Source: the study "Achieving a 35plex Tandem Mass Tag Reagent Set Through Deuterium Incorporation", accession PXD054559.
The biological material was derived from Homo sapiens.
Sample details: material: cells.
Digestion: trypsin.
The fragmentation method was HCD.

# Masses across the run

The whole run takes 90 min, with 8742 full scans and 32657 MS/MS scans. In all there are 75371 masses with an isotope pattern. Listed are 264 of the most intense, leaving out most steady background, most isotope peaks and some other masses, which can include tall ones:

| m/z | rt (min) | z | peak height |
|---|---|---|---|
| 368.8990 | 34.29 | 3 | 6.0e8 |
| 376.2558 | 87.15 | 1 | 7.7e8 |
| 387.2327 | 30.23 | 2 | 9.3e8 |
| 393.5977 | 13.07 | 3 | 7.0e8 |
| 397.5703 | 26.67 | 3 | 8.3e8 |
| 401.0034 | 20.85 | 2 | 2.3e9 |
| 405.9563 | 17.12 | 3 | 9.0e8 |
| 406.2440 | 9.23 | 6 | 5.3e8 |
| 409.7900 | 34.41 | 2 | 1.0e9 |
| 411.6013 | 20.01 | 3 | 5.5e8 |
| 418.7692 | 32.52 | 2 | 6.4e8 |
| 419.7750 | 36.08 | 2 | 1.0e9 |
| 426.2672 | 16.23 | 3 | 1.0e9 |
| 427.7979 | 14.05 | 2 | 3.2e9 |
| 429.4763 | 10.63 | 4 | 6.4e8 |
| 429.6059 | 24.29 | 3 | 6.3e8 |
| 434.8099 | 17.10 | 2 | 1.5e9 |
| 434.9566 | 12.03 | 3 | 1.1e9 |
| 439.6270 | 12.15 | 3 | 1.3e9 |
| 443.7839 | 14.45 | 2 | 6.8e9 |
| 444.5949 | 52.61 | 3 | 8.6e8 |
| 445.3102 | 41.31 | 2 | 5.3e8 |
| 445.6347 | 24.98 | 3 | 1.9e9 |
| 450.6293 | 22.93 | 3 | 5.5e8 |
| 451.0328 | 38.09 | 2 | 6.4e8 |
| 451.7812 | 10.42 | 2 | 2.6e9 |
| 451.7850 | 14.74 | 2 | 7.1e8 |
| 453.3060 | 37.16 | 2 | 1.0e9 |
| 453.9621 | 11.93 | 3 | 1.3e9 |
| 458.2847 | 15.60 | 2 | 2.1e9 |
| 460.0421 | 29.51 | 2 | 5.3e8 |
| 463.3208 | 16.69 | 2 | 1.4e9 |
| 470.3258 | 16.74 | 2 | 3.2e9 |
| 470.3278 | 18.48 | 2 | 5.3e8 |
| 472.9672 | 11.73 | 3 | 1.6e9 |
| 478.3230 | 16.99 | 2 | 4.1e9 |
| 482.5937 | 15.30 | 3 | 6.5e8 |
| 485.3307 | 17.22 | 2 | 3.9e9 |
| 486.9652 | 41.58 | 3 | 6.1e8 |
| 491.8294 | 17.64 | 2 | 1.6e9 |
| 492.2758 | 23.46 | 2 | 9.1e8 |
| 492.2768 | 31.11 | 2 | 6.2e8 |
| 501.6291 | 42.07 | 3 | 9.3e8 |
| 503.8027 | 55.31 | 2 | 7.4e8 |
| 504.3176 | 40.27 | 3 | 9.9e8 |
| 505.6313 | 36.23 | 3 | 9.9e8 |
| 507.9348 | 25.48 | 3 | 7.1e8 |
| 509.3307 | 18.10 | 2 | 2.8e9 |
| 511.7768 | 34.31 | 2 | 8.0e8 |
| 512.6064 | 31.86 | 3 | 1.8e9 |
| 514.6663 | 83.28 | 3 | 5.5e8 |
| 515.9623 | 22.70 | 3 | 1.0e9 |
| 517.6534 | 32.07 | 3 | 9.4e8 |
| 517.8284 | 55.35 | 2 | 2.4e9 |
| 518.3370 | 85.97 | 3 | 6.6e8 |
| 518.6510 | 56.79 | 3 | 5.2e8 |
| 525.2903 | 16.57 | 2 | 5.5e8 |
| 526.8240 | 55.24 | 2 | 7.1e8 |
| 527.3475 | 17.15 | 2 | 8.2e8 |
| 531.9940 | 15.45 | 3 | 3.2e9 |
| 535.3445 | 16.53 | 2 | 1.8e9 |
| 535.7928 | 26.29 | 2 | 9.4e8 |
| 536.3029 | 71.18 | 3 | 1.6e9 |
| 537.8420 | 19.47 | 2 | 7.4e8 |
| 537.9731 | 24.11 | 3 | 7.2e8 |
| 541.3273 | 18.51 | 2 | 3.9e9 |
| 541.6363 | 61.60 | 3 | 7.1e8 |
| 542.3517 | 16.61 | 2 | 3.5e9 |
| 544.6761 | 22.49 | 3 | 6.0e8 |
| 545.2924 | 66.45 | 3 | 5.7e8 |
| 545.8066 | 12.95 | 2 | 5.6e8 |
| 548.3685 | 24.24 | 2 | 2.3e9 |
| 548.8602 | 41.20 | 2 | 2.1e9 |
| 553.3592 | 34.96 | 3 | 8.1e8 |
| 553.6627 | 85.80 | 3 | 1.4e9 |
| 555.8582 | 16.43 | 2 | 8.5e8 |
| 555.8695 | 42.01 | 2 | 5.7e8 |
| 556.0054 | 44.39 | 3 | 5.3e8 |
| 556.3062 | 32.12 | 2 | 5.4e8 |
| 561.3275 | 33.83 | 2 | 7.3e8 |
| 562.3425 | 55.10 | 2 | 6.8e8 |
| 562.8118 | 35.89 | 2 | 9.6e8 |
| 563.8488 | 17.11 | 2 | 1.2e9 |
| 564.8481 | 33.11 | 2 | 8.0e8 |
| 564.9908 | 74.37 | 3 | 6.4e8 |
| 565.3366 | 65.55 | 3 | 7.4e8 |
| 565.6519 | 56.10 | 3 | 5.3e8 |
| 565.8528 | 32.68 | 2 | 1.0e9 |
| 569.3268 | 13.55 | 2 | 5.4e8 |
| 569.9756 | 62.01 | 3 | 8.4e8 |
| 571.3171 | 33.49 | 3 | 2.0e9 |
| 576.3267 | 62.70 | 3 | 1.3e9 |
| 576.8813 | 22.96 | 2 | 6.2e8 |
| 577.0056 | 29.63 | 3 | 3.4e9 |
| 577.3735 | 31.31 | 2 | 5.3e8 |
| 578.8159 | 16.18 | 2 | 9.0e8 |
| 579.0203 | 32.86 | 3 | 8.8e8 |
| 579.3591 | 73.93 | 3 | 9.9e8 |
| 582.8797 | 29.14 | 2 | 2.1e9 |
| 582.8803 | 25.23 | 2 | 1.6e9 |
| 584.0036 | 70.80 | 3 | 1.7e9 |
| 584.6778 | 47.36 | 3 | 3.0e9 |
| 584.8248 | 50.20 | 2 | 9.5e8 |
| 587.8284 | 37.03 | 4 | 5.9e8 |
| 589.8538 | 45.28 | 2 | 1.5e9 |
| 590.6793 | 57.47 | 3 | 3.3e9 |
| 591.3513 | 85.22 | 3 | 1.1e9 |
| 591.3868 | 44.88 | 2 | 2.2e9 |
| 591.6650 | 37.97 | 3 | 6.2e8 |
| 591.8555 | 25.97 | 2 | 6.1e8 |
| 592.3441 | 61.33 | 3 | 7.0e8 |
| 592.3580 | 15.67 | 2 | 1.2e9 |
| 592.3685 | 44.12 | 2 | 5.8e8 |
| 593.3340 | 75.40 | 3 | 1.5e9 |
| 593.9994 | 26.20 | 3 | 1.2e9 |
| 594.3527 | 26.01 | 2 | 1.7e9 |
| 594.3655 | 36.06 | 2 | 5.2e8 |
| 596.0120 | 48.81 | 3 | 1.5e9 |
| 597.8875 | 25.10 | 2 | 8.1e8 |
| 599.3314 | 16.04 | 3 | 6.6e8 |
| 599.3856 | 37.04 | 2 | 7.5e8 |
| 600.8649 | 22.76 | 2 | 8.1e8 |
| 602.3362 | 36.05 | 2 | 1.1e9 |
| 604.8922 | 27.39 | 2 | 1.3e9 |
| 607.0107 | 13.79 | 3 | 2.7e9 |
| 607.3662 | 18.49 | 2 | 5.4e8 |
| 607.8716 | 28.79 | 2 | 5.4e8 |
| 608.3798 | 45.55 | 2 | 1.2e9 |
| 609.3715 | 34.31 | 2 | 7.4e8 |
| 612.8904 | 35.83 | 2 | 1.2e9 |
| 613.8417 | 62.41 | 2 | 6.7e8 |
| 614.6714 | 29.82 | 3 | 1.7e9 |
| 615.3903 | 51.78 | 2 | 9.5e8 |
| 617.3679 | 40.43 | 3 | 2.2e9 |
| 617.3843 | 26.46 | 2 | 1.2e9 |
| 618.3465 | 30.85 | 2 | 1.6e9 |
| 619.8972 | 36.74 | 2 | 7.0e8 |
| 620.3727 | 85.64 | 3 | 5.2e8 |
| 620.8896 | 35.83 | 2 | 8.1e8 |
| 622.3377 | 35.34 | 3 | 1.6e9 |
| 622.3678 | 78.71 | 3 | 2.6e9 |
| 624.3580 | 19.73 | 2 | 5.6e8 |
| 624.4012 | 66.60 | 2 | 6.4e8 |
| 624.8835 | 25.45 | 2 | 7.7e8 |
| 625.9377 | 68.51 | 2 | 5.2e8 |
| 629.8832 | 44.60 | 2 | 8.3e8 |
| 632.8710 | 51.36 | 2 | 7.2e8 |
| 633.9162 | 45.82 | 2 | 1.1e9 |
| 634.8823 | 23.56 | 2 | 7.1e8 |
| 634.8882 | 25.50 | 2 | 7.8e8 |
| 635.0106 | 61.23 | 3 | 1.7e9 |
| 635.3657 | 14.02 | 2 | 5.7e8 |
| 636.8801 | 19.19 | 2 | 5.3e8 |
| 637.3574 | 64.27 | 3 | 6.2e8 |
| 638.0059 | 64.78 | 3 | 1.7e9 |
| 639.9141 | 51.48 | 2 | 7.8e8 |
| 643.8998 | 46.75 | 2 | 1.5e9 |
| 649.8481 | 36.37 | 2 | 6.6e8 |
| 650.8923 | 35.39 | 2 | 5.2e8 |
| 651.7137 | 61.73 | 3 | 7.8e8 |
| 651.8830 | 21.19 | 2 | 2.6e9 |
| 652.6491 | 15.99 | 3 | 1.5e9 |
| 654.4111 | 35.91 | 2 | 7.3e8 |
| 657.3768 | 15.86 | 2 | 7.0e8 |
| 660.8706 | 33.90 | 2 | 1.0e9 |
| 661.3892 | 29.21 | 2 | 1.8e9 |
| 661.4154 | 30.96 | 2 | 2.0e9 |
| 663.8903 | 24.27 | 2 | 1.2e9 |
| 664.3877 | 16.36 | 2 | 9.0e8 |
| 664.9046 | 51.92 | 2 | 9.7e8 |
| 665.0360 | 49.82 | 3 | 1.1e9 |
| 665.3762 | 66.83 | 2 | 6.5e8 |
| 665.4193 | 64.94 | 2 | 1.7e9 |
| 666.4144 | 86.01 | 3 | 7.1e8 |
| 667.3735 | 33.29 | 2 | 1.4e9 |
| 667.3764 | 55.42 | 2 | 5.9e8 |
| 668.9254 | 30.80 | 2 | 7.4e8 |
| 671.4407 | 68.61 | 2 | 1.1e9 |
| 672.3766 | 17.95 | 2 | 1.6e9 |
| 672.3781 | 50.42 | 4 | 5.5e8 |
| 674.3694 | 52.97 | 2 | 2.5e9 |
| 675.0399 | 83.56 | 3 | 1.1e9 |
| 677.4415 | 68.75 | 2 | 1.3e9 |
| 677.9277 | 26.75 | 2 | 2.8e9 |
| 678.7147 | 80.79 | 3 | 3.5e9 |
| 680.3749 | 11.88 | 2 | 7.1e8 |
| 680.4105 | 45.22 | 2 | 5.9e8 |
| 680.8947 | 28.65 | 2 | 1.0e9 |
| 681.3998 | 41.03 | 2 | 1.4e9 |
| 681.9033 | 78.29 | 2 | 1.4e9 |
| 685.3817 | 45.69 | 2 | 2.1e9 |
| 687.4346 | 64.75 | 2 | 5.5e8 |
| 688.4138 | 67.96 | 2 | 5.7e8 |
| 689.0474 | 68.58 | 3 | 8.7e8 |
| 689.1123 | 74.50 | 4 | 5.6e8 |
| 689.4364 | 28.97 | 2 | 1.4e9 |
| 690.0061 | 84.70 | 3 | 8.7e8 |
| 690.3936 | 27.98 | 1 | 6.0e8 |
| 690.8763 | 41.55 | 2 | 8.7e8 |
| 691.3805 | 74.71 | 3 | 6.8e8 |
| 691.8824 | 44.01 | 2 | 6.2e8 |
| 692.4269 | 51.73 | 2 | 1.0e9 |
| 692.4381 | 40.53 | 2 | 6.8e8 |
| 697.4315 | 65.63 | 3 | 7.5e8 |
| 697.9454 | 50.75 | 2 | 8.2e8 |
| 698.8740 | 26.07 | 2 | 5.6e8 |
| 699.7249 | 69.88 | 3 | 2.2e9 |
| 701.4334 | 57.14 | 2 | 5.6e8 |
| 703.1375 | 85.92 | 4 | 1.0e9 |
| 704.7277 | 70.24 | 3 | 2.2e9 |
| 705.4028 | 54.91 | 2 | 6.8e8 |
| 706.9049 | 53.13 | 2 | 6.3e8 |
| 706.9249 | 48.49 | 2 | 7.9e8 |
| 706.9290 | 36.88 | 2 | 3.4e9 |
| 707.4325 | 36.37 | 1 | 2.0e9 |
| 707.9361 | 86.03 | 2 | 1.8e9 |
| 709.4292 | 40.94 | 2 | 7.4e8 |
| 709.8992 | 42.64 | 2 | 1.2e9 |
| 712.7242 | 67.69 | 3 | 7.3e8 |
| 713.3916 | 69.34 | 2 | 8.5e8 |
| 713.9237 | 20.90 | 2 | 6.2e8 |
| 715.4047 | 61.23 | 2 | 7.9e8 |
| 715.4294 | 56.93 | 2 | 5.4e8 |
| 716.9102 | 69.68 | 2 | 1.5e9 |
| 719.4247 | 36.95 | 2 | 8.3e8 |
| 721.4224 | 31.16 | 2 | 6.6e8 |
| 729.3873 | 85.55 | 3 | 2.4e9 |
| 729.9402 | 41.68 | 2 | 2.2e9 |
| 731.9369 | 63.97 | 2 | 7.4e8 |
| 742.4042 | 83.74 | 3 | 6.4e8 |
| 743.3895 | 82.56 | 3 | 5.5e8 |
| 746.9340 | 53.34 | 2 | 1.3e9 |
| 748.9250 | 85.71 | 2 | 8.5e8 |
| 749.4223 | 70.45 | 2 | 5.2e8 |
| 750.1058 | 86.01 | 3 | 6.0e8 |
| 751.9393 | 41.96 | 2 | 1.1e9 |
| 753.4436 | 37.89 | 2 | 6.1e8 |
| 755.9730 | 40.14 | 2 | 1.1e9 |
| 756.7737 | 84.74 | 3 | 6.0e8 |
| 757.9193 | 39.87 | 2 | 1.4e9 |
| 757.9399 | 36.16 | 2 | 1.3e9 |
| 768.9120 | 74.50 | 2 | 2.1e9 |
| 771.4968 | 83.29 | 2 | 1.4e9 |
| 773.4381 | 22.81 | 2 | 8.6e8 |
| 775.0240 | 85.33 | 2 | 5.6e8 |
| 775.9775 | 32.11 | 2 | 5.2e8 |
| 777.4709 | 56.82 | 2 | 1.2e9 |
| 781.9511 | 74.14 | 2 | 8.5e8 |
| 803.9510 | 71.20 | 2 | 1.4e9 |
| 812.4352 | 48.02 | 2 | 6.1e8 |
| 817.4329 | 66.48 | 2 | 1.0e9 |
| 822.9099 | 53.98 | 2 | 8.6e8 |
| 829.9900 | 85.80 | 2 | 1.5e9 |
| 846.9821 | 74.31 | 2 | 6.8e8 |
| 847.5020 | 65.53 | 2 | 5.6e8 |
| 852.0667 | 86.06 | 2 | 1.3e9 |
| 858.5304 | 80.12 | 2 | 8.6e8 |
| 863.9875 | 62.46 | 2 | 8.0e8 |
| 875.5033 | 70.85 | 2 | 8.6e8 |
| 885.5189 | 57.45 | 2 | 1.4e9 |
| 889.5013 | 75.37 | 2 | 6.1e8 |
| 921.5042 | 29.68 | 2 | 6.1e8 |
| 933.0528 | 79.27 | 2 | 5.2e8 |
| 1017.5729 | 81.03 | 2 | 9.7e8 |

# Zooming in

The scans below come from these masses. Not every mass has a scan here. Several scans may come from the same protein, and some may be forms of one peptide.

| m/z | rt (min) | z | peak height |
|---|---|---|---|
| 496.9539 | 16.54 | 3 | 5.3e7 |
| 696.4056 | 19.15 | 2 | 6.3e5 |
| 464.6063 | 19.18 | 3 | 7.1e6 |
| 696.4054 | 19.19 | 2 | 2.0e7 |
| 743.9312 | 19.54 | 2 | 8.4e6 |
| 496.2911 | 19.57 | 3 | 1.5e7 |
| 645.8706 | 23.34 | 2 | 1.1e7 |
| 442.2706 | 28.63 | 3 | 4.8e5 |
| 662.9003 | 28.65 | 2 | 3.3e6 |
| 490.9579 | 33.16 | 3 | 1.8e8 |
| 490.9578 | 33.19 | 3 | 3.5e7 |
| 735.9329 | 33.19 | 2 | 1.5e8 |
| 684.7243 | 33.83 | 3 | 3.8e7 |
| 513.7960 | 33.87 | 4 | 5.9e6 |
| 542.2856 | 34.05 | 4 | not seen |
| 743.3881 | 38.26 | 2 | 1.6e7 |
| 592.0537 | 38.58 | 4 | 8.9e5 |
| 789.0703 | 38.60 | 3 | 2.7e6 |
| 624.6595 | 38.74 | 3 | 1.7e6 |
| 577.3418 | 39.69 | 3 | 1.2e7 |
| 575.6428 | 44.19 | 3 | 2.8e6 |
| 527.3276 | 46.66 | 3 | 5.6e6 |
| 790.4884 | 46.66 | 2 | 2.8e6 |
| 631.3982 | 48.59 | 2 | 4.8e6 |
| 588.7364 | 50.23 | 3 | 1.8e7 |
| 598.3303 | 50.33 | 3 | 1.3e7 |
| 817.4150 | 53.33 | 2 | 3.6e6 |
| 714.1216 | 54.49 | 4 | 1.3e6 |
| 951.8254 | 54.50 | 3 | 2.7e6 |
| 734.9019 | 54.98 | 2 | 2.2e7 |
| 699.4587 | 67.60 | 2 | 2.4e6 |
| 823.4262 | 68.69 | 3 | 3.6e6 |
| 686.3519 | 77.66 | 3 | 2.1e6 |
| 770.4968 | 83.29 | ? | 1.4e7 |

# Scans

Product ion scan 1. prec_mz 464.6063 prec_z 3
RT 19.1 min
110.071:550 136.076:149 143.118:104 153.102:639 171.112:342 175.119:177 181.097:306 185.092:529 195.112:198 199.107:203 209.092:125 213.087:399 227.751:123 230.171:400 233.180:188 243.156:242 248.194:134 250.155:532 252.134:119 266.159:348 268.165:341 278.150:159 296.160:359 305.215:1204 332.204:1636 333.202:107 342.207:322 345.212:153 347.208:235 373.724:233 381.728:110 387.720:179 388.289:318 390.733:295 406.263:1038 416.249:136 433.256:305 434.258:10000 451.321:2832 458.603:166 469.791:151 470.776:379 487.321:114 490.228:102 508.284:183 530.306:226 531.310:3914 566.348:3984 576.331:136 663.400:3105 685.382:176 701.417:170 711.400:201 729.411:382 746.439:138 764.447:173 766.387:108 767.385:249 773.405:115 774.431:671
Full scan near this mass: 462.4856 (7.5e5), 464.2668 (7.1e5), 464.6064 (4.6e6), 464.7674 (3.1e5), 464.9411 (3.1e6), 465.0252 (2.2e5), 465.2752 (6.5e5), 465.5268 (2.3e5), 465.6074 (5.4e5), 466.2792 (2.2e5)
Best candidate: [TMTpro]-EPPTPDK[TMTpro] (confidence 99%)
From: Protein ERGIC-53 (LMAN1, P49257)
What each peak is: 451.32 y1; 566.35 y2; 663.40 y3; 332.20 y3++; 764.45 y4; 434.26 b1; 531.31 b2; 729.41 b4; 746.44 y4-H2O; 373.72 y4-H2O++; 470.78 y6-H2O++; 711.40 b4-H2O; 406.26 a1; 701.42 a4; 458.60 parent-H2O+++; 171.11 internal-PT-CO; 181.10 internal-PT-H2O; 185.09 internal-PD-CO; 195.11 internal-PP; 199.11 internal-PT; 213.09 internal-PD; 278.15 internal-PPT-H2O; 296.16 internal-PPT; 305.22 tag ion

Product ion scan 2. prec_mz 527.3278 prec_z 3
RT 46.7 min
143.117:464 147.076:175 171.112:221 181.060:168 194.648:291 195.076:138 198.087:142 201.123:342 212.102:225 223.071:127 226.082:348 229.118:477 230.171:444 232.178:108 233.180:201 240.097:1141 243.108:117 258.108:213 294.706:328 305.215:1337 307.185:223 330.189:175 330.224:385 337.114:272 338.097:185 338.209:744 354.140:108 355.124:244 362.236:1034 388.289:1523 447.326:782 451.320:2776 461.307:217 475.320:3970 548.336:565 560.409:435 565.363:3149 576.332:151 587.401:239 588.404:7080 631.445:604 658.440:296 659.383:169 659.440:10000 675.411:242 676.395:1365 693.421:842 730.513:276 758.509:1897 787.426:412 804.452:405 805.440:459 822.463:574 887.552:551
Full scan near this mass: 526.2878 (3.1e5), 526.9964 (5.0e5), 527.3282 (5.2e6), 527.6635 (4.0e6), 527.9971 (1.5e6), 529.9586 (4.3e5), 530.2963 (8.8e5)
Best candidate: [TMTpro]-GILAVEQNK[TMTpro] (confidence 99%)
From: WD repeat and FYVE domain-containing protein 3 (WDFY3, Q8IZQ1)
What each peak is: 451.32 y1; 565.36 y2; 693.42 y3; 822.46 y4; 362.24 b1; 475.32 b2; 588.40 b3; 659.44 b4; 758.51 b5; 887.55 b6; 548.34 y2-NH3; 675.41 y3-H2O; 676.40 y3-NH3; 804.45 y4-H2O; 805.44 y4-NH3; 447.33 a2; 560.41 a3; 631.45 a4; 730.51 a5; 143.12 internal-AV-CO; 171.11 internal-AV; 201.12 internal-VE-CO; 229.12 internal-VE; 240.10 internal-EQ-H2O; 243.11 internal-QN; 258.11 internal-EQ; 305.22 tag ion

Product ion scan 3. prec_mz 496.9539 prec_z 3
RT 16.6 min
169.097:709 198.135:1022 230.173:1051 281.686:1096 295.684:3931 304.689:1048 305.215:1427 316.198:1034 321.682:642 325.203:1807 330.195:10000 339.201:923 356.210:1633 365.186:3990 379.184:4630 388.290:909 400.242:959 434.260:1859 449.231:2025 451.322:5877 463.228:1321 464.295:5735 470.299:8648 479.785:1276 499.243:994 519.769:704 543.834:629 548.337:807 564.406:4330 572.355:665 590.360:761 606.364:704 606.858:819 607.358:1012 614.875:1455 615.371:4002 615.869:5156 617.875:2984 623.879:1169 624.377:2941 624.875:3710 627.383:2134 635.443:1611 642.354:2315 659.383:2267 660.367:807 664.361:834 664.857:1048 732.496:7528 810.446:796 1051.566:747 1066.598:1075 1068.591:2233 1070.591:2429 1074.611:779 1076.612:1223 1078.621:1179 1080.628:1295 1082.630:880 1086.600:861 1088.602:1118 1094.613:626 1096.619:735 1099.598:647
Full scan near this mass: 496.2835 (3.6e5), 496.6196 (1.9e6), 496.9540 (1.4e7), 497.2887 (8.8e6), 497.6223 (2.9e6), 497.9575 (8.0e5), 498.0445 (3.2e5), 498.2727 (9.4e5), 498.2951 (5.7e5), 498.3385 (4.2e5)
Best candidate: unassigned

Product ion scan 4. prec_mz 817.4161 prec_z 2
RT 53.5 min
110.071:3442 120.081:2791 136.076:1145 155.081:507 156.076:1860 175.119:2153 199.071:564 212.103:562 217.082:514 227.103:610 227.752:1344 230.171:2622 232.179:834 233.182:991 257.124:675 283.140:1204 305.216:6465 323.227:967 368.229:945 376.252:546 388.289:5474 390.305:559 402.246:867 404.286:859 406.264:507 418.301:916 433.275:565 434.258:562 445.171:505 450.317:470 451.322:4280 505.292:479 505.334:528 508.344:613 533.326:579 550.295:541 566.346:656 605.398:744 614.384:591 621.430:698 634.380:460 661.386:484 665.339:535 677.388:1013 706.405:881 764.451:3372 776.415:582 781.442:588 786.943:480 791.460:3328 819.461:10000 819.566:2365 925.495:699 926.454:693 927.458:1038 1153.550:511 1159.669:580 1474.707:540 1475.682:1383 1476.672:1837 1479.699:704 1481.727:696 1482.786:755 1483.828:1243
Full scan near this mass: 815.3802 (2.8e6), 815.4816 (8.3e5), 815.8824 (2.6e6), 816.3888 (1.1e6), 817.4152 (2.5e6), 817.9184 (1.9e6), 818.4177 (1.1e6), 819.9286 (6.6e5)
Best candidate: no reliable match

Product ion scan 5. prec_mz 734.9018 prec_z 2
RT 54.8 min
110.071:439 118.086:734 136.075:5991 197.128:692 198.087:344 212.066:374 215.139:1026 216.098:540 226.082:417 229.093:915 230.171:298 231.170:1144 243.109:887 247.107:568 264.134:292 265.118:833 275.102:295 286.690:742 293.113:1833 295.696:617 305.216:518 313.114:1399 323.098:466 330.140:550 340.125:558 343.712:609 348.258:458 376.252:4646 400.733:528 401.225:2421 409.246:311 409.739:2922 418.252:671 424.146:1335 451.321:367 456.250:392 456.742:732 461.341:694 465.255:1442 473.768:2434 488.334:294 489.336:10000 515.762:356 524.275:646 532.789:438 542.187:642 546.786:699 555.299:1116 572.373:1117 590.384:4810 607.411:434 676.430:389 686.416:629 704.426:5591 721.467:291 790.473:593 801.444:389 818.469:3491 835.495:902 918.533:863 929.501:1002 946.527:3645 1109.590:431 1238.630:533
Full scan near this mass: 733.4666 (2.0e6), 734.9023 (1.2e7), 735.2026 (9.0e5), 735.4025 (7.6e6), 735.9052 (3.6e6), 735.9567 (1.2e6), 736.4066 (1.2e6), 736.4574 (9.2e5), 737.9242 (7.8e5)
Best candidate: [TMTpro]-AITNNQYEIV (confidence 99%)
From: Tetraspanin-6 (TSPAN6, O43657)
What each peak is: 118.09 y1; 231.17 y2; 376.25 b1; 489.34 b2; 590.38 b3; 704.43 b4; 818.47 b5; 946.53 b6; 1109.59 b7; 1238.63 b8; 572.37 b3-H2O; 686.42 b4-H2O; 801.44 b5-NH3; 929.50 b6-NH3; 348.26 a1; 461.34 a2; 676.43 a4; 790.47 a5; 918.53 a6; 197.13 internal-IT-H2O; 198.09 internal-TN-H2O; 215.14 internal-IT; 216.10 internal-TN; 229.09 internal-NN; 243.11 internal-NQ; 265.12 internal-YE-CO; 275.10 internal-YE-H2O; 293.11 internal-YE; 330.14 internal-TNN; 136.08 immonium Y; 305.22 tag ion

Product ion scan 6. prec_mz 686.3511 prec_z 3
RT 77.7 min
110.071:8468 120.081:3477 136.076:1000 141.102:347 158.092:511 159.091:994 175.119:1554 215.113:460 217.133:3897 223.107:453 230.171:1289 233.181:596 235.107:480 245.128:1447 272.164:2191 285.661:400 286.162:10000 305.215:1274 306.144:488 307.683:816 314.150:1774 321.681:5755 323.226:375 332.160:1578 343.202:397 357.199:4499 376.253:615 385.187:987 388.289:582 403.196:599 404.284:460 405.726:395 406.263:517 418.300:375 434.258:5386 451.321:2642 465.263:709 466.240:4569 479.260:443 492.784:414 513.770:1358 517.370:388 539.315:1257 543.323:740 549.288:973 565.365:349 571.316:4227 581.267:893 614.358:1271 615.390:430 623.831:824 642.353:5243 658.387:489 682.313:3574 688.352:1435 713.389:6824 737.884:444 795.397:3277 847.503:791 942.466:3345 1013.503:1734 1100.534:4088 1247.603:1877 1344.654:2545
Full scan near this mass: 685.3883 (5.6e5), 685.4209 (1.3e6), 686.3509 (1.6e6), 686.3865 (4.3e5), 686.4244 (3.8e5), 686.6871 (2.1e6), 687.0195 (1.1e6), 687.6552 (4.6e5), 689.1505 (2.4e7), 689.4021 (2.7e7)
Best candidate: [TMTpro]-EHAAPFSAFLTDSFGR (confidence 99%)
From: Molybdenum cofactor biosynthesis protein 1 (MOCS1, Q9NZB8)
What each peak is: 175.12 y1; 466.24 y4; 581.27 y5; 682.31 y6; 795.40 y7; 942.47 y8; 1013.50 y9; 1100.53 y10; 1247.60 y11; 1344.65 y12; 434.26 b1; 571.32 b2; 286.16 b2++; 642.35 b3; 321.68 b3++; 713.39 b4; 357.20 b4++; 405.73 b5++; 479.26 b6++; 158.09 y1-NH3; 215.11 y2-NH3; 513.77 b7-H2O++; 549.29 b8-H2O++; 406.26 a1; 543.32 a2; 614.36 a3; 217.13 internal-PF-CO; 235.11 internal-FS; 245.13 internal-PF; 306.14 internal-FSA; 314.15 internal-PFS-H2O; 332.16 internal-PFS; 403.20 internal-APFS; 110.07 immonium H; 120.08 immonium F; 305.22 tag ion

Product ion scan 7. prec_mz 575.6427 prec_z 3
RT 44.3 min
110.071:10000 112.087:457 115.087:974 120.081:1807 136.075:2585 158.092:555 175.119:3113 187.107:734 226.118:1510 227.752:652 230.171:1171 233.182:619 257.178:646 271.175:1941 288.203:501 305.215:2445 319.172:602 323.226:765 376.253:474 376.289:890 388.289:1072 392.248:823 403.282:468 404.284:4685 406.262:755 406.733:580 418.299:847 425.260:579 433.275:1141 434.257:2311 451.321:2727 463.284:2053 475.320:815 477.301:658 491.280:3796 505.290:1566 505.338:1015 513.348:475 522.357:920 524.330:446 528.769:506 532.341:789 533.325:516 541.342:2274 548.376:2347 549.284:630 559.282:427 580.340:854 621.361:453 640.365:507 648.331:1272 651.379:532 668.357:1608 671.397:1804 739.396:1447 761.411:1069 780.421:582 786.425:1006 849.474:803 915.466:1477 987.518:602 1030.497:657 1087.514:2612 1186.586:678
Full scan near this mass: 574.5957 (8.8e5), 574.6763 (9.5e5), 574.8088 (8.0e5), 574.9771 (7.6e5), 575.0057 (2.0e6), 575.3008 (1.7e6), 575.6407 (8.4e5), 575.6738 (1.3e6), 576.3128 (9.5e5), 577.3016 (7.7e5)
Best candidate: [TMTpro]-EAYAPQISLEGSR (confidence 99%)
From: Granule associated Rac and RHOG effector protein 1 (GARRE1, O15063)
What each peak is: 175.12 y1; 319.17 y3; 648.33 y6; 761.41 y7; 434.26 b1; 505.29 b2; 668.36 b3; 739.40 b4; 158.09 y1-NH3; 406.26 a1; 477.30 a2; 640.37 a3; 112.09 immonium R-NH3; 136.08 immonium Y; 305.22 tag ion

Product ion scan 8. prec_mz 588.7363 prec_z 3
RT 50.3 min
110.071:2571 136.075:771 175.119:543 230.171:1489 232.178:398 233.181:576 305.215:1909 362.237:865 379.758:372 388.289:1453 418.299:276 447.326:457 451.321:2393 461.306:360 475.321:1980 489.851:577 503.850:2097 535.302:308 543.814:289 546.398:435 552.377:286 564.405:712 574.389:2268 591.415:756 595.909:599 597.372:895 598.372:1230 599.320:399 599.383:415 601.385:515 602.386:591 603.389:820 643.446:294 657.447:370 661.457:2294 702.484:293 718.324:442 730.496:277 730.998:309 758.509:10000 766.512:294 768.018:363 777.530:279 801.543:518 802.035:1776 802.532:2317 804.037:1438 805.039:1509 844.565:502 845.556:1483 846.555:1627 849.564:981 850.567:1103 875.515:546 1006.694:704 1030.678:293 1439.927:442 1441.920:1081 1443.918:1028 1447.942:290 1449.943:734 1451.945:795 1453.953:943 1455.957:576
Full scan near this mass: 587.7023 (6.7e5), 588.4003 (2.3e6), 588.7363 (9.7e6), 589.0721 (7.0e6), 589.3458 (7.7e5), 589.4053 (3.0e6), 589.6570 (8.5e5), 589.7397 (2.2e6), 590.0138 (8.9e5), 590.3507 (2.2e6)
Best candidate: [TMTpro]-GLVK[TMTpro]PPLK[TMTpro] (confidence 99%)
From: WD repeat and FYVE domain-containing protein 3 (WDFY3, Q8IZQ1)
What each peak is: 451.32 y1; 564.41 y2; 661.46 y3; 758.51 y4; 379.76 y4++; 595.91 y5++; 362.24 b1; 475.32 b2; 574.39 b3; 1006.69 b4; 503.85 b4++; 552.38 b5++; 657.45 b7++; 643.45 y3-H2O; 447.33 a2; 546.40 a3; 305.22 tag ion

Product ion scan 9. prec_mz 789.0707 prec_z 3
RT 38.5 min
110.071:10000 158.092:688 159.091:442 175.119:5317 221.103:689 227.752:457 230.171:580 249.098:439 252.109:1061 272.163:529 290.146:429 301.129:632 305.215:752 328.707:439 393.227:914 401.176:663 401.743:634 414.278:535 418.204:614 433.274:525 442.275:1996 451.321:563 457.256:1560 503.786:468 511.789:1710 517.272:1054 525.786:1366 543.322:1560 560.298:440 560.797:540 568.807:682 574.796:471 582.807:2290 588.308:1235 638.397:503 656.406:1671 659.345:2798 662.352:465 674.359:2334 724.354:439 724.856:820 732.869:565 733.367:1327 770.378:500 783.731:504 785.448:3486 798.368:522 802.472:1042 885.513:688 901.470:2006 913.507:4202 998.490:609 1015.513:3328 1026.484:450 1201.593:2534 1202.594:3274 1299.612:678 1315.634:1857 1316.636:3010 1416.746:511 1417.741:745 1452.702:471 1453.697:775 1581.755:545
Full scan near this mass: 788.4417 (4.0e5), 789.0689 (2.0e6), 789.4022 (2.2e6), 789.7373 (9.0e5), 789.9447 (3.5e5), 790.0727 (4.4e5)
Best candidate: [TMTpro]-HTLEQHNWNIEAAVQDR (confidence 99%)
From: FAS-associated factor 2 (FAF2, Q96CS3)
What each peak is: 175.12 y1; 290.15 y2; 418.20 y3; 517.27 y4; 588.31 y5; 659.35 y6; 901.47 y8; 1015.51 y9; 1201.59 y10; 1315.63 y11; 1452.70 y12; 442.28 b1; 543.32 b2; 272.16 b2++; 656.41 b3; 328.71 b3++; 785.45 b4; 393.23 b4++; 913.51 b5; 457.26 b5++; 525.79 b6++; 582.81 b7++; 732.87 b9++; 158.09 y1-NH3; 401.18 y3-NH3; 770.38 y7-H2O; 998.49 y9-NH3; 638.40 b3-H2O; 724.35 b9-NH3++; 414.28 a1; 885.51 a5; 252.11 internal-HN; 301.13 internal-NW; 110.07 immonium H; 159.09 immonium W; 305.22 tag ion; 1202.59 y10 iso1; 1453.70 y12 iso1

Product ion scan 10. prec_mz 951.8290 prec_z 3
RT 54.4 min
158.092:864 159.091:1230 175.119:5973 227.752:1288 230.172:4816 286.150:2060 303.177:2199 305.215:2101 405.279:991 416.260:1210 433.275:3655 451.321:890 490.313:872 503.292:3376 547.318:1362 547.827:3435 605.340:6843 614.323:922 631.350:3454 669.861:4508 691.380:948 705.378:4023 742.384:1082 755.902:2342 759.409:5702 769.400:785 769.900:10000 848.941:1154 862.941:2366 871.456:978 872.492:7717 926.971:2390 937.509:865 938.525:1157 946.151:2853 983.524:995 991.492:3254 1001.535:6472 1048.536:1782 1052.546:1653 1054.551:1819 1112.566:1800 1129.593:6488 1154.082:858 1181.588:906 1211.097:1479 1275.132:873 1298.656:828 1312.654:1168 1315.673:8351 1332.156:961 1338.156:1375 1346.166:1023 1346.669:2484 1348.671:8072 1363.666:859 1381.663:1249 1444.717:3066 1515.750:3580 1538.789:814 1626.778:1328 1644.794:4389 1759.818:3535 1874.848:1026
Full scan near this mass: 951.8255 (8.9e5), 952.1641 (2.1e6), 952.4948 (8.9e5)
Best candidate: [TMTpro]-QNK[TMTpro]DDEAEWQELQQSIQR (confidence 99%)
From: Translocation protein SEC63 homolog (SEC63, Q9UGP8)
What each peak is: 175.12 y1; 303.18 y2; 416.26 y3; 503.29 y4; 631.35 y5; 759.41 y6; 872.49 y7; 1001.54 y8; 1129.59 y9; 1315.67 y10; 1444.72 y11; 1515.75 y12; 1644.79 y13; 1759.82 y14; 1874.85 y15; 1154.08 y16++; 1211.10 y17++; 433.28 b1; 547.32 b2; 490.31 b3++; 547.83 b4++; 605.34 b5++; 669.86 b6++; 705.38 b7++; 1538.79 b8; 769.90 b8++; 862.94 b9++; 926.97 b10++; 991.49 b11++; 158.09 y1-NH3; 286.15 y2-NH3; 614.32 y5-NH3; 742.38 y6-NH3; 983.52 y8-H2O; 1112.57 y9-NH3; 1298.66 y10-NH3; 1626.78 y13-H2O; 405.28 a1; 946.15 parent-NH3+++; 159.09 immonium W; 305.22 tag ion

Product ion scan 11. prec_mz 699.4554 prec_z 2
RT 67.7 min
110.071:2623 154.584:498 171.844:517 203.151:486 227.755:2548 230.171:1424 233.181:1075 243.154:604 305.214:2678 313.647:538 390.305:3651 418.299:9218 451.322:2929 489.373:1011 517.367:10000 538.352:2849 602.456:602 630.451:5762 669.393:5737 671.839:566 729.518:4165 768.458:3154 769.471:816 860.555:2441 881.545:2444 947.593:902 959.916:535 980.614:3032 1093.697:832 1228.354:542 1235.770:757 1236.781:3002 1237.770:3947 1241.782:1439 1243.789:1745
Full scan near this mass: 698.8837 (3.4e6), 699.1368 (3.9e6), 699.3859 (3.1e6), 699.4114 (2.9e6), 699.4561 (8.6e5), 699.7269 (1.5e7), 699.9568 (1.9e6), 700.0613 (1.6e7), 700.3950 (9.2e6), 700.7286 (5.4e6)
Best candidate: [TMTpro]-LVLVMSK[TMTpro] (confidence 75%); else [TMTpro]-IVIVMSK[TMTpro] (confidence 25%)
From: WD repeat and FYVE domain-containing protein 3 (WDFY3, Q8IZQ1) (or a close relative)
What each peak is (best match): 451.32 y1; 538.35 y2; 669.39 y3; 768.46 y4; 881.55 y5; 980.61 y6; 418.30 b1; 517.37 b2; 630.45 b3; 729.52 b4; 860.56 b5; 947.59 b6; 390.31 a1; 489.37 a2; 602.46 a3; 305.21 tag ion

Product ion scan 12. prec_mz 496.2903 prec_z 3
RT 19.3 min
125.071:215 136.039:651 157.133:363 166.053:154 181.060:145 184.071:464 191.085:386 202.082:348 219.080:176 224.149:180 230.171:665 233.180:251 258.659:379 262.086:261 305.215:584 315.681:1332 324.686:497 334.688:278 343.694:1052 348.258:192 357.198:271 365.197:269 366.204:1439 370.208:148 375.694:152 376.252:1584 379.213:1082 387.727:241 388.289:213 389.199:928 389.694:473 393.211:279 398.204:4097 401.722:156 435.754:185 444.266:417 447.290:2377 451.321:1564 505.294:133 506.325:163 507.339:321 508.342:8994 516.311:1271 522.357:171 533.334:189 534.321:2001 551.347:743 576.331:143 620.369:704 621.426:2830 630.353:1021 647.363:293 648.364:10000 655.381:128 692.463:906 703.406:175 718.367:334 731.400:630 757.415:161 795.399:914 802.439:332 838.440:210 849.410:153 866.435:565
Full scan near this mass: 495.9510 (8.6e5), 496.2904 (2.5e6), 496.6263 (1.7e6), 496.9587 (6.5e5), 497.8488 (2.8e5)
Best candidate: [TMTpro]-AASNM[Oxidation]ALGK[TMTpro] (confidence 99%)
From: Serine/threonine-protein phosphatase 5 (PPP5C, P53041)
What each peak is: 451.32 y1; 508.34 y2; 621.43 y3; 692.46 y4; 376.25 b1; 447.29 b2; 534.32 b3; 648.36 b4; 795.40 b5; 866.44 b6; 516.31 b3-H2O; 630.35 b4-H2O; 731.40 b5-CH4SO; 802.44 b6-CH4SO; 849.41 b6-NH3; 348.26 a1; 506.33 a3; 620.37 a4; 838.44 a6; 184.07 internal-SN-H2O; 191.09 internal-M[Oxidation]A-CO; 202.08 internal-SN; 219.08 internal-M[Oxidation]A; 262.09 internal-NM[Oxidation]; 305.22 tag ion

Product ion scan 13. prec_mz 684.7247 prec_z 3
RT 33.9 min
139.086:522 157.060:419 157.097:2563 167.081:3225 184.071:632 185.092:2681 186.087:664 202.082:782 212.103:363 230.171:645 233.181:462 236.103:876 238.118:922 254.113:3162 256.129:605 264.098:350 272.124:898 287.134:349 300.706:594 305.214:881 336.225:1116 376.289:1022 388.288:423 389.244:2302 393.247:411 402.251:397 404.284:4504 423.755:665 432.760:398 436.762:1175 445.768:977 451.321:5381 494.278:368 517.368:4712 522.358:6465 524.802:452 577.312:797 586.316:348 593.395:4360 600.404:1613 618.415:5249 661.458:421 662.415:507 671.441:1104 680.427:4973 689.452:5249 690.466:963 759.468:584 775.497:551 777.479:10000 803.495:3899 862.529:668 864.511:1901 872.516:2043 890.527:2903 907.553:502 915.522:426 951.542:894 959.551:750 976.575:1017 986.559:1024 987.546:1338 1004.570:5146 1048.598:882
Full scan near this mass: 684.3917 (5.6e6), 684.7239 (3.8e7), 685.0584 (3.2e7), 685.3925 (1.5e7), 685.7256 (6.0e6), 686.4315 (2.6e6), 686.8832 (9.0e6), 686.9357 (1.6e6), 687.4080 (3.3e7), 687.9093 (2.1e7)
Best candidate: [TMTpro]-VLTANSNPSSPSAAK[TMTpro] (confidence 99%)
From: MRG/MORF4L-binding protein (MRGBP, Q9NV56)
What each peak is: 451.32 y1; 522.36 y2; 593.40 y3; 680.43 y4; 777.48 y5; 389.24 y5++; 864.51 y6; 432.76 y6++; 951.54 y7; 1048.60 y8; 524.80 y8++; 404.28 b1; 517.37 b2; 618.42 b3; 689.45 b4; 803.50 b5; 890.53 b6; 1004.57 b7; 662.42 y4-H2O; 759.47 y5-H2O; 423.76 y6-H2O++; 600.40 b3-H2O; 671.44 b4-H2O; 872.52 b6-H2O; 986.56 b7-H2O; 987.55 b7-NH3; 376.29 a1; 661.46 a4; 775.50 a5; 862.53 a6; 976.58 a7; 157.10 internal-PS-CO; 167.08 internal-PS-H2O; 184.07 internal-NS-H2O; 185.09 internal-PS; 186.09 internal-AN; 202.08 internal-NS; 212.10 internal-NP; 238.12 internal-PSA-H2O; 254.11 internal-PSS-H2O; 256.13 internal-PSA; 272.12 internal-PSS; 287.13 internal-TAN; 305.21 tag ion

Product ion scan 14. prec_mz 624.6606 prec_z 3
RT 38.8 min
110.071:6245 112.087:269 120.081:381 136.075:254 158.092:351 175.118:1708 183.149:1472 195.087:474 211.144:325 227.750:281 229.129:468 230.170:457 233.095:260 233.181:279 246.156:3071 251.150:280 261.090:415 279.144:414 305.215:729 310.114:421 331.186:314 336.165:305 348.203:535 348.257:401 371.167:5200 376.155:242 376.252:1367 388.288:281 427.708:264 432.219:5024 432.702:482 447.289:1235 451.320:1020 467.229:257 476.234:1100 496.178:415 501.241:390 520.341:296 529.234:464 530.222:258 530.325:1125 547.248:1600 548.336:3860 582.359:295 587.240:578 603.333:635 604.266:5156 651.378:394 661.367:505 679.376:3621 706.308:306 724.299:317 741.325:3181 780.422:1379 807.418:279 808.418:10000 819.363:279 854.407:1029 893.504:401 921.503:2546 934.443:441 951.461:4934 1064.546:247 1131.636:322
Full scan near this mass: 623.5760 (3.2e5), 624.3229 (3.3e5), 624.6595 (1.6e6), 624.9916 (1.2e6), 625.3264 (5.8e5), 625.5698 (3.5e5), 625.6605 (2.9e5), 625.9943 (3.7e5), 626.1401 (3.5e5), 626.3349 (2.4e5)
Best candidate: [TMTpro]-AATMEIPIHGN[Deamidated]GEAR (confidence 99%)
From: Arfaptin-2 (ARFIP2, P53365)
What each peak is: 175.12 y1; 246.16 y2; 432.22 y4; 547.25 y5; 604.27 y6; 741.33 y7; 371.17 y7++; 854.41 y8; 427.71 y8++; 951.46 y9; 476.23 y9++; 1064.55 y10; 376.25 b1; 447.29 b2; 548.34 b3; 679.38 b4; 808.42 b5; 921.50 b6; 1131.64 b8; 158.09 y1-NH3; 229.13 y2-NH3; 529.23 y5-H2O; 530.22 y5-NH3; 587.24 y6-NH3; 724.30 y7-NH3; 934.44 y9-NH3; 467.23 y9-H2O++; 530.33 b3-H2O; 661.37 b4-H2O; 348.26 a1; 520.34 a3; 651.38 a4; 780.42 a5; 893.50 a6; 183.15 internal-IP-CO; 195.09 internal-HG; 211.14 internal-IP; 233.10 internal-TM; 251.15 internal-IH; 261.09 internal-ME; 310.11 internal-HGN[Deamidated]; 348.20 internal-PIH; 110.07 immonium H; 112.09 immonium R-NH3; 305.22 tag ion

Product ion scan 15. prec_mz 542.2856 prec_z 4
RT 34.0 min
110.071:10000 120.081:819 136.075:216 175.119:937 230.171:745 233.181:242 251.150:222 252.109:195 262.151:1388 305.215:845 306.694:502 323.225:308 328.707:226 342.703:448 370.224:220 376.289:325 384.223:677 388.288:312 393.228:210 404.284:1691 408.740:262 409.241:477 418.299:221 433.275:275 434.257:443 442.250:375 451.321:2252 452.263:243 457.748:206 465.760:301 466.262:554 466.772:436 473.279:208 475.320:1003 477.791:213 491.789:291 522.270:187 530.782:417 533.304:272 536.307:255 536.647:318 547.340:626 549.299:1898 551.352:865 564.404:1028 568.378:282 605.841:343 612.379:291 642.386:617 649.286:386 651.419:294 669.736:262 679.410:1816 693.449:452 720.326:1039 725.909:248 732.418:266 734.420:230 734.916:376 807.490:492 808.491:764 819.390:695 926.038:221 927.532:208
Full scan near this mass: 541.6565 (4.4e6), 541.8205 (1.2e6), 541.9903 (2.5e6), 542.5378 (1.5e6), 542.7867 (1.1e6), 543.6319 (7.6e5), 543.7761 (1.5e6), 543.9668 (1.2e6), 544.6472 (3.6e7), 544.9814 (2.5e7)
Best candidate: [TMTpro]-VAHVDGVDLHVANTGDSR (confidence 99%)
From: [Pyruvate dehydrogenase [acetyl-transferring]]-phosphatase 1, mitochondrial (PDP1, Q9P0J1)
What each peak is: 175.12 y1; 262.15 y2; 649.29 y6; 720.33 y7; 819.39 y8; 404.28 b1; 475.32 b2; 612.38 b3; 306.69 b3++; 442.25 b6++; 491.79 b7++; 549.30 b8++; 605.84 b9++; 376.29 a1; 251.15 internal-LH; 110.07 immonium H; 305.22 tag ion

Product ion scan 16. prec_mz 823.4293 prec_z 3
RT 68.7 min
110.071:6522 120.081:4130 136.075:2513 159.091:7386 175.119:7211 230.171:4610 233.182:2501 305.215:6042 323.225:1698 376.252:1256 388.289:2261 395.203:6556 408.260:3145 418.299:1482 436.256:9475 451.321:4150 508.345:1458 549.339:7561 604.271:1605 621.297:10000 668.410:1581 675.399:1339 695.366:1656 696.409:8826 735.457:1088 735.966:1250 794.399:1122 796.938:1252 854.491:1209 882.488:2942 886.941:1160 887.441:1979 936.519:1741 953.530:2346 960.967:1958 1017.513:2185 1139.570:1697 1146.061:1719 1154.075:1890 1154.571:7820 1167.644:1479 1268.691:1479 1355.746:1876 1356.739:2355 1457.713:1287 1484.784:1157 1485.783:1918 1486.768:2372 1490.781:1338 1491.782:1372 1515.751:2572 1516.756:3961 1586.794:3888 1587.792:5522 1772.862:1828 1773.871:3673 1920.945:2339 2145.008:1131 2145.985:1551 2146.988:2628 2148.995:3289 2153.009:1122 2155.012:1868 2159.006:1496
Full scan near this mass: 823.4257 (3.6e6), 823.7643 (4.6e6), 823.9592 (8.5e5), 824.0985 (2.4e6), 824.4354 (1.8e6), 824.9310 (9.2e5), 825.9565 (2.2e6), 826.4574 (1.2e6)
Best candidate: [TMTpro]-MLFWAC[Carbamidomethyl]STNK[TMTpro]PEGYR (confidence 99%)
From: FAS-associated factor 2 (FAF2, Q96CS3)
What each peak is: 175.12 y1; 395.20 y3; 621.30 y5; 1167.64 y7; 1268.69 y8; 1515.75 y10; 1586.79 y11; 1772.86 y12; 886.94 y12++; 436.26 b1; 549.34 b2; 696.41 b3; 882.49 b4; 953.53 b5; 604.27 y5-NH3; 408.26 a1; 668.41 a3; 854.49 a4; 120.08 immonium F; 136.08 immonium Y; 159.09 immonium W; 305.22 tag ion; 887.44 y12++ iso1; 1516.76 y10 iso1; 1587.79 y11 iso1; 1773.87 y12 iso1

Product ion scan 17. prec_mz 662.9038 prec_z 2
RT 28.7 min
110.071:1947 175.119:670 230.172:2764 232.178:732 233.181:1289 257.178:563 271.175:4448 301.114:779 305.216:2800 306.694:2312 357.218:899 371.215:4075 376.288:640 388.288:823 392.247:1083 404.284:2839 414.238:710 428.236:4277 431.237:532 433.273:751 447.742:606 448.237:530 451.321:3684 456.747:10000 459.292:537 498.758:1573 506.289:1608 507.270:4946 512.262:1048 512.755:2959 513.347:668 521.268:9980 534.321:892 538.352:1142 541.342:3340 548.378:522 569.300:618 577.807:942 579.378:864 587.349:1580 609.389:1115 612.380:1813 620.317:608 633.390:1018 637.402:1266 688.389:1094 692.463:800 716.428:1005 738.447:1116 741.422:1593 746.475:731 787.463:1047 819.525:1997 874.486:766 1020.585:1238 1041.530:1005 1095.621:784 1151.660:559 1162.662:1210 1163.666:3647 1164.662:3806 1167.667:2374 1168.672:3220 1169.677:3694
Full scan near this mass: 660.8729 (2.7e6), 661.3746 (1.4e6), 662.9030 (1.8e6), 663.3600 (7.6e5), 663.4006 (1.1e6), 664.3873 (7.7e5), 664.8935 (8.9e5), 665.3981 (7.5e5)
Best candidate: [TMTpro]-SNPLASK[TMTpro] (confidence 90%)
From: WD repeat and FYVE domain-containing protein 3 (WDFY3, Q8IZQ1)
What each peak is: 451.32 y1; 538.35 y2; 609.39 y3; 819.53 y5; 392.25 b1; 506.29 b2; 716.43 b4; 787.46 b5; 305.22 tag ion

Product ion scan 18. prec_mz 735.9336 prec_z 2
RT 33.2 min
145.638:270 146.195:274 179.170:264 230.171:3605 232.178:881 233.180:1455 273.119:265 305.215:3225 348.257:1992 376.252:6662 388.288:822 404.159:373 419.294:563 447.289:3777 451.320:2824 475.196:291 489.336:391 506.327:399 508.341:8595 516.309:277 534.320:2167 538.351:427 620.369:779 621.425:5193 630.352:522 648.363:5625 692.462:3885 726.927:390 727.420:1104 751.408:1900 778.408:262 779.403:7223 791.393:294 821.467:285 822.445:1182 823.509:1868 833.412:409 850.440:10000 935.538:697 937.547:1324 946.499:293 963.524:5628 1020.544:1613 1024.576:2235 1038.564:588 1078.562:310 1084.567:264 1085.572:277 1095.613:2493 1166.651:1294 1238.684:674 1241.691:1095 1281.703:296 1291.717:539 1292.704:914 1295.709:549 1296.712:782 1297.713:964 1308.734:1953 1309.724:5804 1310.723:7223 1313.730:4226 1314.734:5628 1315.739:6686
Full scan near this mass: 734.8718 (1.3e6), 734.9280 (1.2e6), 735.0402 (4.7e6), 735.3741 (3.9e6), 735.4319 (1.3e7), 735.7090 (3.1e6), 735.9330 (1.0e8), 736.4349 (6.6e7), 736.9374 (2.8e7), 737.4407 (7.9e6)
Against scan 12, the neutral mass is about 16.00 Da lighter. The peaks in common include scan 12's b1, b2, b3, b4, y1, y2, y3 and y4. Shifted by that mass: that scan's b5 to 779.40, b6 to 850.44.
Best candidate: [TMTpro]-AASNMALGK[TMTpro] (confidence 99%)
From: Serine/threonine-protein phosphatase 5 (PPP5C, P53041)
What each peak is: 451.32 y1; 508.34 y2; 621.43 y3; 692.46 y4; 823.51 y5; 937.55 y6; 1024.58 y7; 1095.61 y8; 376.25 b1; 447.29 b2; 534.32 b3; 648.36 b4; 779.40 b5; 850.44 b6; 963.52 b7; 1020.54 b8; 516.31 b3-H2O; 630.35 b4-H2O; 833.41 b6-NH3; 946.50 b7-NH3; 348.26 a1; 419.29 a2; 506.33 a3; 620.37 a4; 751.41 a5; 822.45 a6; 726.93 parent-H2O++; 727.42 parent-NH3++; 273.12 internal-ASN; 404.16 internal-ASNM; 305.22 tag ion

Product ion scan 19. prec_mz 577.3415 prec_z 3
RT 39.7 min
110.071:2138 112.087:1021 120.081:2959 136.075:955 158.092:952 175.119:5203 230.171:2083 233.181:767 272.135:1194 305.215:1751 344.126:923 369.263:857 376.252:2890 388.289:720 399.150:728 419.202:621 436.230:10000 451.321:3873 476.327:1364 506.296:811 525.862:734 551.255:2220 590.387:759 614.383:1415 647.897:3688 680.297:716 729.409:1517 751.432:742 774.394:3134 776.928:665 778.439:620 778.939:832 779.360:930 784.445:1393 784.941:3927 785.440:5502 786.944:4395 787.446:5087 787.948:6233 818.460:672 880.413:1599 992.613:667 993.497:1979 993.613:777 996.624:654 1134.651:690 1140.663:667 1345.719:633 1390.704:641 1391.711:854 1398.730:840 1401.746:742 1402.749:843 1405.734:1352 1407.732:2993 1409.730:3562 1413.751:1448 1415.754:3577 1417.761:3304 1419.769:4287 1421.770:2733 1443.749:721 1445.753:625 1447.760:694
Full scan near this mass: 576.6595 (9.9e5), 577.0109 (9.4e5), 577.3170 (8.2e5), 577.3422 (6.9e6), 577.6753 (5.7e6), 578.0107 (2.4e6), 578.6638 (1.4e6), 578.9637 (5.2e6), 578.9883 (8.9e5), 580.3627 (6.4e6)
Best candidate: [TMTpro]-K[TMTpro]LTVEDFNR (confidence 99%)
From: TAF6-like RNA polymerase II p300/CBP-associated factor-associated factor 65 kDa subunit 6L (TAF6L, Q9Y6J9)
What each peak is: 175.12 y1; 436.23 y3; 551.26 y4; 680.30 y5; 779.36 y6; 880.41 y7; 993.50 y8; 369.26 b1++; 476.33 b3++; 525.86 b4++; 590.39 b5++; 647.90 b6++; 158.09 y1-NH3; 272.14 y2-NH3; 419.20 y3-NH3; 112.09 immonium R-NH3; 120.08 immonium F; 305.22 tag ion

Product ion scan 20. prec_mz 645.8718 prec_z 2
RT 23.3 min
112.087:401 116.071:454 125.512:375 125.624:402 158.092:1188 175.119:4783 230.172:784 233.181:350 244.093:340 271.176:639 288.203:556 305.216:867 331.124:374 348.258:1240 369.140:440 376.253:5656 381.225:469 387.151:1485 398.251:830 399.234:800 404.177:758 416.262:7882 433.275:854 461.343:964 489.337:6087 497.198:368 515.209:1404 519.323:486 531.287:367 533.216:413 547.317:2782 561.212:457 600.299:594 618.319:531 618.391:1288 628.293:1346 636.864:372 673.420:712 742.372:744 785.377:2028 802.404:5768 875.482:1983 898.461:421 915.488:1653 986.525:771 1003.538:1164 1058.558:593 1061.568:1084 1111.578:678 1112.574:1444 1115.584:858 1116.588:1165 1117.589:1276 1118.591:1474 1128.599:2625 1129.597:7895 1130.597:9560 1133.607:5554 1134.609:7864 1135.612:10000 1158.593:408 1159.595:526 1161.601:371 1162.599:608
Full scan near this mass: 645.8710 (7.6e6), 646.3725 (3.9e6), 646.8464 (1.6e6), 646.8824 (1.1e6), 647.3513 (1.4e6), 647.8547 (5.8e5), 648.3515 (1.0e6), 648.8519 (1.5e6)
Best candidate: [TMTpro]-AIPSSDQIR (confidence 99%)
From: Protein ERGIC-53 (LMAN1, P49257)
What each peak is: 175.12 y1; 288.20 y2; 416.26 y3; 531.29 y4; 618.32 y5; 802.40 y7; 915.49 y8; 376.25 b1; 489.34 b2; 673.42 b4; 875.48 b6; 1003.54 b7; 158.09 y1-NH3; 271.18 y2-NH3; 398.25 y3-H2O; 399.23 y3-NH3; 785.38 y7-NH3; 898.46 y8-NH3; 348.26 a1; 461.34 a2; 636.86 parent-H2O++; 331.12 internal-SDQ; 387.15 internal-PSSD; 515.21 internal-PSSDQ; 628.29 internal-PSSDQI; 112.09 immonium R-NH3; 305.22 tag ion

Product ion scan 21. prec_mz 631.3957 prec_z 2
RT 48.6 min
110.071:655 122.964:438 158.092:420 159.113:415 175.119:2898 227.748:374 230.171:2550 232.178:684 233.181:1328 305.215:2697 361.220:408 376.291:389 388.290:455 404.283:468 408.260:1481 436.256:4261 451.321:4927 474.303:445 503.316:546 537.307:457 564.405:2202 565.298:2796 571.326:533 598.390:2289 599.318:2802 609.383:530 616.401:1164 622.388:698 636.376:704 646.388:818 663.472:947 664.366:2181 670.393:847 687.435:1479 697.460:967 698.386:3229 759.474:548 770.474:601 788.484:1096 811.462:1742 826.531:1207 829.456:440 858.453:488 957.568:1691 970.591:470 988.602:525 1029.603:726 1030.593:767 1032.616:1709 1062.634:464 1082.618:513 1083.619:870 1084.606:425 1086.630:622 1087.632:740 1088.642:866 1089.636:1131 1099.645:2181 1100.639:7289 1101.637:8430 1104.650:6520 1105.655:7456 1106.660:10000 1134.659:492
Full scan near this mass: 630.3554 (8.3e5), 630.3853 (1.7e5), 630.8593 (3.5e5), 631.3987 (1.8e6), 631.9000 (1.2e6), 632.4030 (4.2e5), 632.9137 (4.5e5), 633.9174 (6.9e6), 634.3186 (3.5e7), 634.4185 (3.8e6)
Best candidate: [TMTpro]-PTLATLSVR (confidence 90%)
From: Nischarin (NISCH, Q9Y2I1)
What each peak is: 175.12 y1; 361.22 y3; 474.30 y4; 646.39 y6; 759.47 y7; 503.32 b2; 616.40 b3; 687.44 b4; 788.48 b5; 988.60 b7; 158.09 y1-NH3; 598.39 b3-H2O; 770.47 b5-H2O; 970.59 b7-H2O; 622.39 parent-H2O++; 305.22 tag ion

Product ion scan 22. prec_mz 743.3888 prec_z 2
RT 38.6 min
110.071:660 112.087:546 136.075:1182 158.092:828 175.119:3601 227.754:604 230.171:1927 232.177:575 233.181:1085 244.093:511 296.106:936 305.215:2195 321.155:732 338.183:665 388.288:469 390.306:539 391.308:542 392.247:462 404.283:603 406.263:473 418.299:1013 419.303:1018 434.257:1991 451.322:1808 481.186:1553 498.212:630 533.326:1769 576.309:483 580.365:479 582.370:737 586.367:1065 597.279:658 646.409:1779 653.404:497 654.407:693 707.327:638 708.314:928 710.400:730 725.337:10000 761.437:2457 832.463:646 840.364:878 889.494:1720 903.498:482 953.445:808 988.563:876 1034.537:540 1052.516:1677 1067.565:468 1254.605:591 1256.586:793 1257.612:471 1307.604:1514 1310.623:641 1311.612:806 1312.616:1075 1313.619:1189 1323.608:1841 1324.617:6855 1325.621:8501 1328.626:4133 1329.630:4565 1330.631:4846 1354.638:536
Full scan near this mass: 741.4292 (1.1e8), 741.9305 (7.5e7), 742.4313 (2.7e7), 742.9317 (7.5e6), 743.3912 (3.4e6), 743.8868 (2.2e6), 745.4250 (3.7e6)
Best candidate: [TMTpro]-EVLDQVC[Carbamidomethyl]YR (confidence 99%)
From: Splicing factor 3A subunit 1 (SF3A1, Q15459)
What each peak is: 175.12 y1; 338.18 y2; 498.21 y3; 597.28 y4; 725.34 y5; 840.36 y6; 953.45 y7; 1052.52 y8; 434.26 b1; 533.33 b2; 646.41 b3; 761.44 b4; 889.49 b5; 988.56 b6; 158.09 y1-NH3; 321.16 y2-NH3; 481.19 y3-NH3; 708.31 y5-NH3; 406.26 a1; 112.09 immonium R-NH3; 136.08 immonium Y; 305.22 tag ion

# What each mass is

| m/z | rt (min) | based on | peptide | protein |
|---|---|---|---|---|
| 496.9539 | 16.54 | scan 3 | unlabelled | - |
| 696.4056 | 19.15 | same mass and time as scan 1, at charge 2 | [TMTpro]-EPPTPDK[TMTpro] | LMAN1 |
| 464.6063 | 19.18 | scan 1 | [TMTpro]-EPPTPDK[TMTpro] | LMAN1 |
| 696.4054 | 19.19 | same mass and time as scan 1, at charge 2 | [TMTpro]-EPPTPDK[TMTpro] | LMAN1 |
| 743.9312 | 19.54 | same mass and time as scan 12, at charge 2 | [TMTpro]-AASNM[Oxidation]ALGK[TMTpro] | PPP5C |
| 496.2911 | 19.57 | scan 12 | [TMTpro]-AASNM[Oxidation]ALGK[TMTpro] | PPP5C |
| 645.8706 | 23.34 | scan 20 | [TMTpro]-AIPSSDQIR | LMAN1 |
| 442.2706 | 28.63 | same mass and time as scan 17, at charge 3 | [TMTpro]-SNPLASK[TMTpro] | WDFY3 |
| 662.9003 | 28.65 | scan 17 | [TMTpro]-SNPLASK[TMTpro] | WDFY3 |
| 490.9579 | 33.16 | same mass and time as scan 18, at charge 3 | [TMTpro]-AASNMALGK[TMTpro] | PPP5C |
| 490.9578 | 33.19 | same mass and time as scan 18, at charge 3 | [TMTpro]-AASNMALGK[TMTpro] | PPP5C |
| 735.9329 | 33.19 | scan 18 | [TMTpro]-AASNMALGK[TMTpro] | PPP5C |
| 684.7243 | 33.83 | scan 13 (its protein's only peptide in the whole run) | [TMTpro]-VLTANSNPSSPSAAK[TMTpro] | MRGBP (rests on one peptide) |
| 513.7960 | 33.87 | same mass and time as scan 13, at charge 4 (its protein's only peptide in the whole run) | [TMTpro]-VLTANSNPSSPSAAK[TMTpro] | MRGBP (rests on one peptide) |
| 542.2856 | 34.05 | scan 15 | [TMTpro]-VAHVDGVDLHVANTGDSR | PDP1 |
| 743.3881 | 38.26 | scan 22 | [TMTpro]-EVLDQVC[Carbamidomethyl]YR | SF3A1 |
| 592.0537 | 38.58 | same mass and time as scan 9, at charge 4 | [TMTpro]-HTLEQHNWNIEAAVQDR | FAF2 |
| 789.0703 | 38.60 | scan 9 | [TMTpro]-HTLEQHNWNIEAAVQDR | FAF2 |
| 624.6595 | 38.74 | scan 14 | [TMTpro]-AATMEIPIHGN[Deamidated]GEAR | ARFIP2 |
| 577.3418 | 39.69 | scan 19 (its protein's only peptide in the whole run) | [TMTpro]-K[TMTpro]LTVEDFNR | TAF6L (rests on one peptide) |
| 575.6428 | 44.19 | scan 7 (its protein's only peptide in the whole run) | [TMTpro]-EAYAPQISLEGSR | GARRE1 (rests on one peptide) |
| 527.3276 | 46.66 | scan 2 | [TMTpro]-GILAVEQNK[TMTpro] | WDFY3 |
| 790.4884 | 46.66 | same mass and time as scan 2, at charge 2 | [TMTpro]-GILAVEQNK[TMTpro] | WDFY3 |
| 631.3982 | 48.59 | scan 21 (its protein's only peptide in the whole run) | [TMTpro]-PTLATLSVR | NISCH (rests on one peptide) |
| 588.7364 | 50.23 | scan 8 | [TMTpro]-GLVK[TMTpro]PPLK[TMTpro] | WDFY3 |
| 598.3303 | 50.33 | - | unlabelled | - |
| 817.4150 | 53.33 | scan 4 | unlabelled | - |
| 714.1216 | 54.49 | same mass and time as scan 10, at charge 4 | [TMTpro]-QNK[TMTpro]DDEAEWQELQQSIQR | SEC63 |
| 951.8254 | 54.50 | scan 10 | [TMTpro]-QNK[TMTpro]DDEAEWQELQQSIQR | SEC63 |
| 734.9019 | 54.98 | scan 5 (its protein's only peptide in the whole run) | [TMTpro]-AITNNQYEIV | TSPAN6 (rests on one peptide) |
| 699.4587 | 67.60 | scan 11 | [TMTpro]-LVLVMSK[TMTpro] (I or L uncertain) | WDFY3 (or a close relative) |
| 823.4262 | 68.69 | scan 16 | [TMTpro]-MLFWAC[Carbamidomethyl]STNK[TMTpro]PEGYR | FAF2 |
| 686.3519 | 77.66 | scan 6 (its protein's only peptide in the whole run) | [TMTpro]-EHAAPFSAFLTDSFGR | MOCS1 (rests on one peptide) |
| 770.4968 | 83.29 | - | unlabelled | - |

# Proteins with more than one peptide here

- Scans 1 and 20: 2 peptides of Protein ERGIC-53 (LMAN1, P49257). These scans cover residues 73-81 and 273-279 of its 510 residues.
- Scans 2, 8, 11 and 17: 4 peptides of WD repeat and FYVE domain-containing protein 3 (WDFY3, Q8IZQ1). These scans cover residues 1196-1202, 1440-1446, 2481-2488 and 3031-3039 of its 3526 residues. 1 of the peptides could also come from a close relative.
- Scans 9 and 16: 2 peptides of FAS-associated factor 2 (FAF2, Q96CS3). These scans cover residues 34-50 and 206-220 of its 445 residues.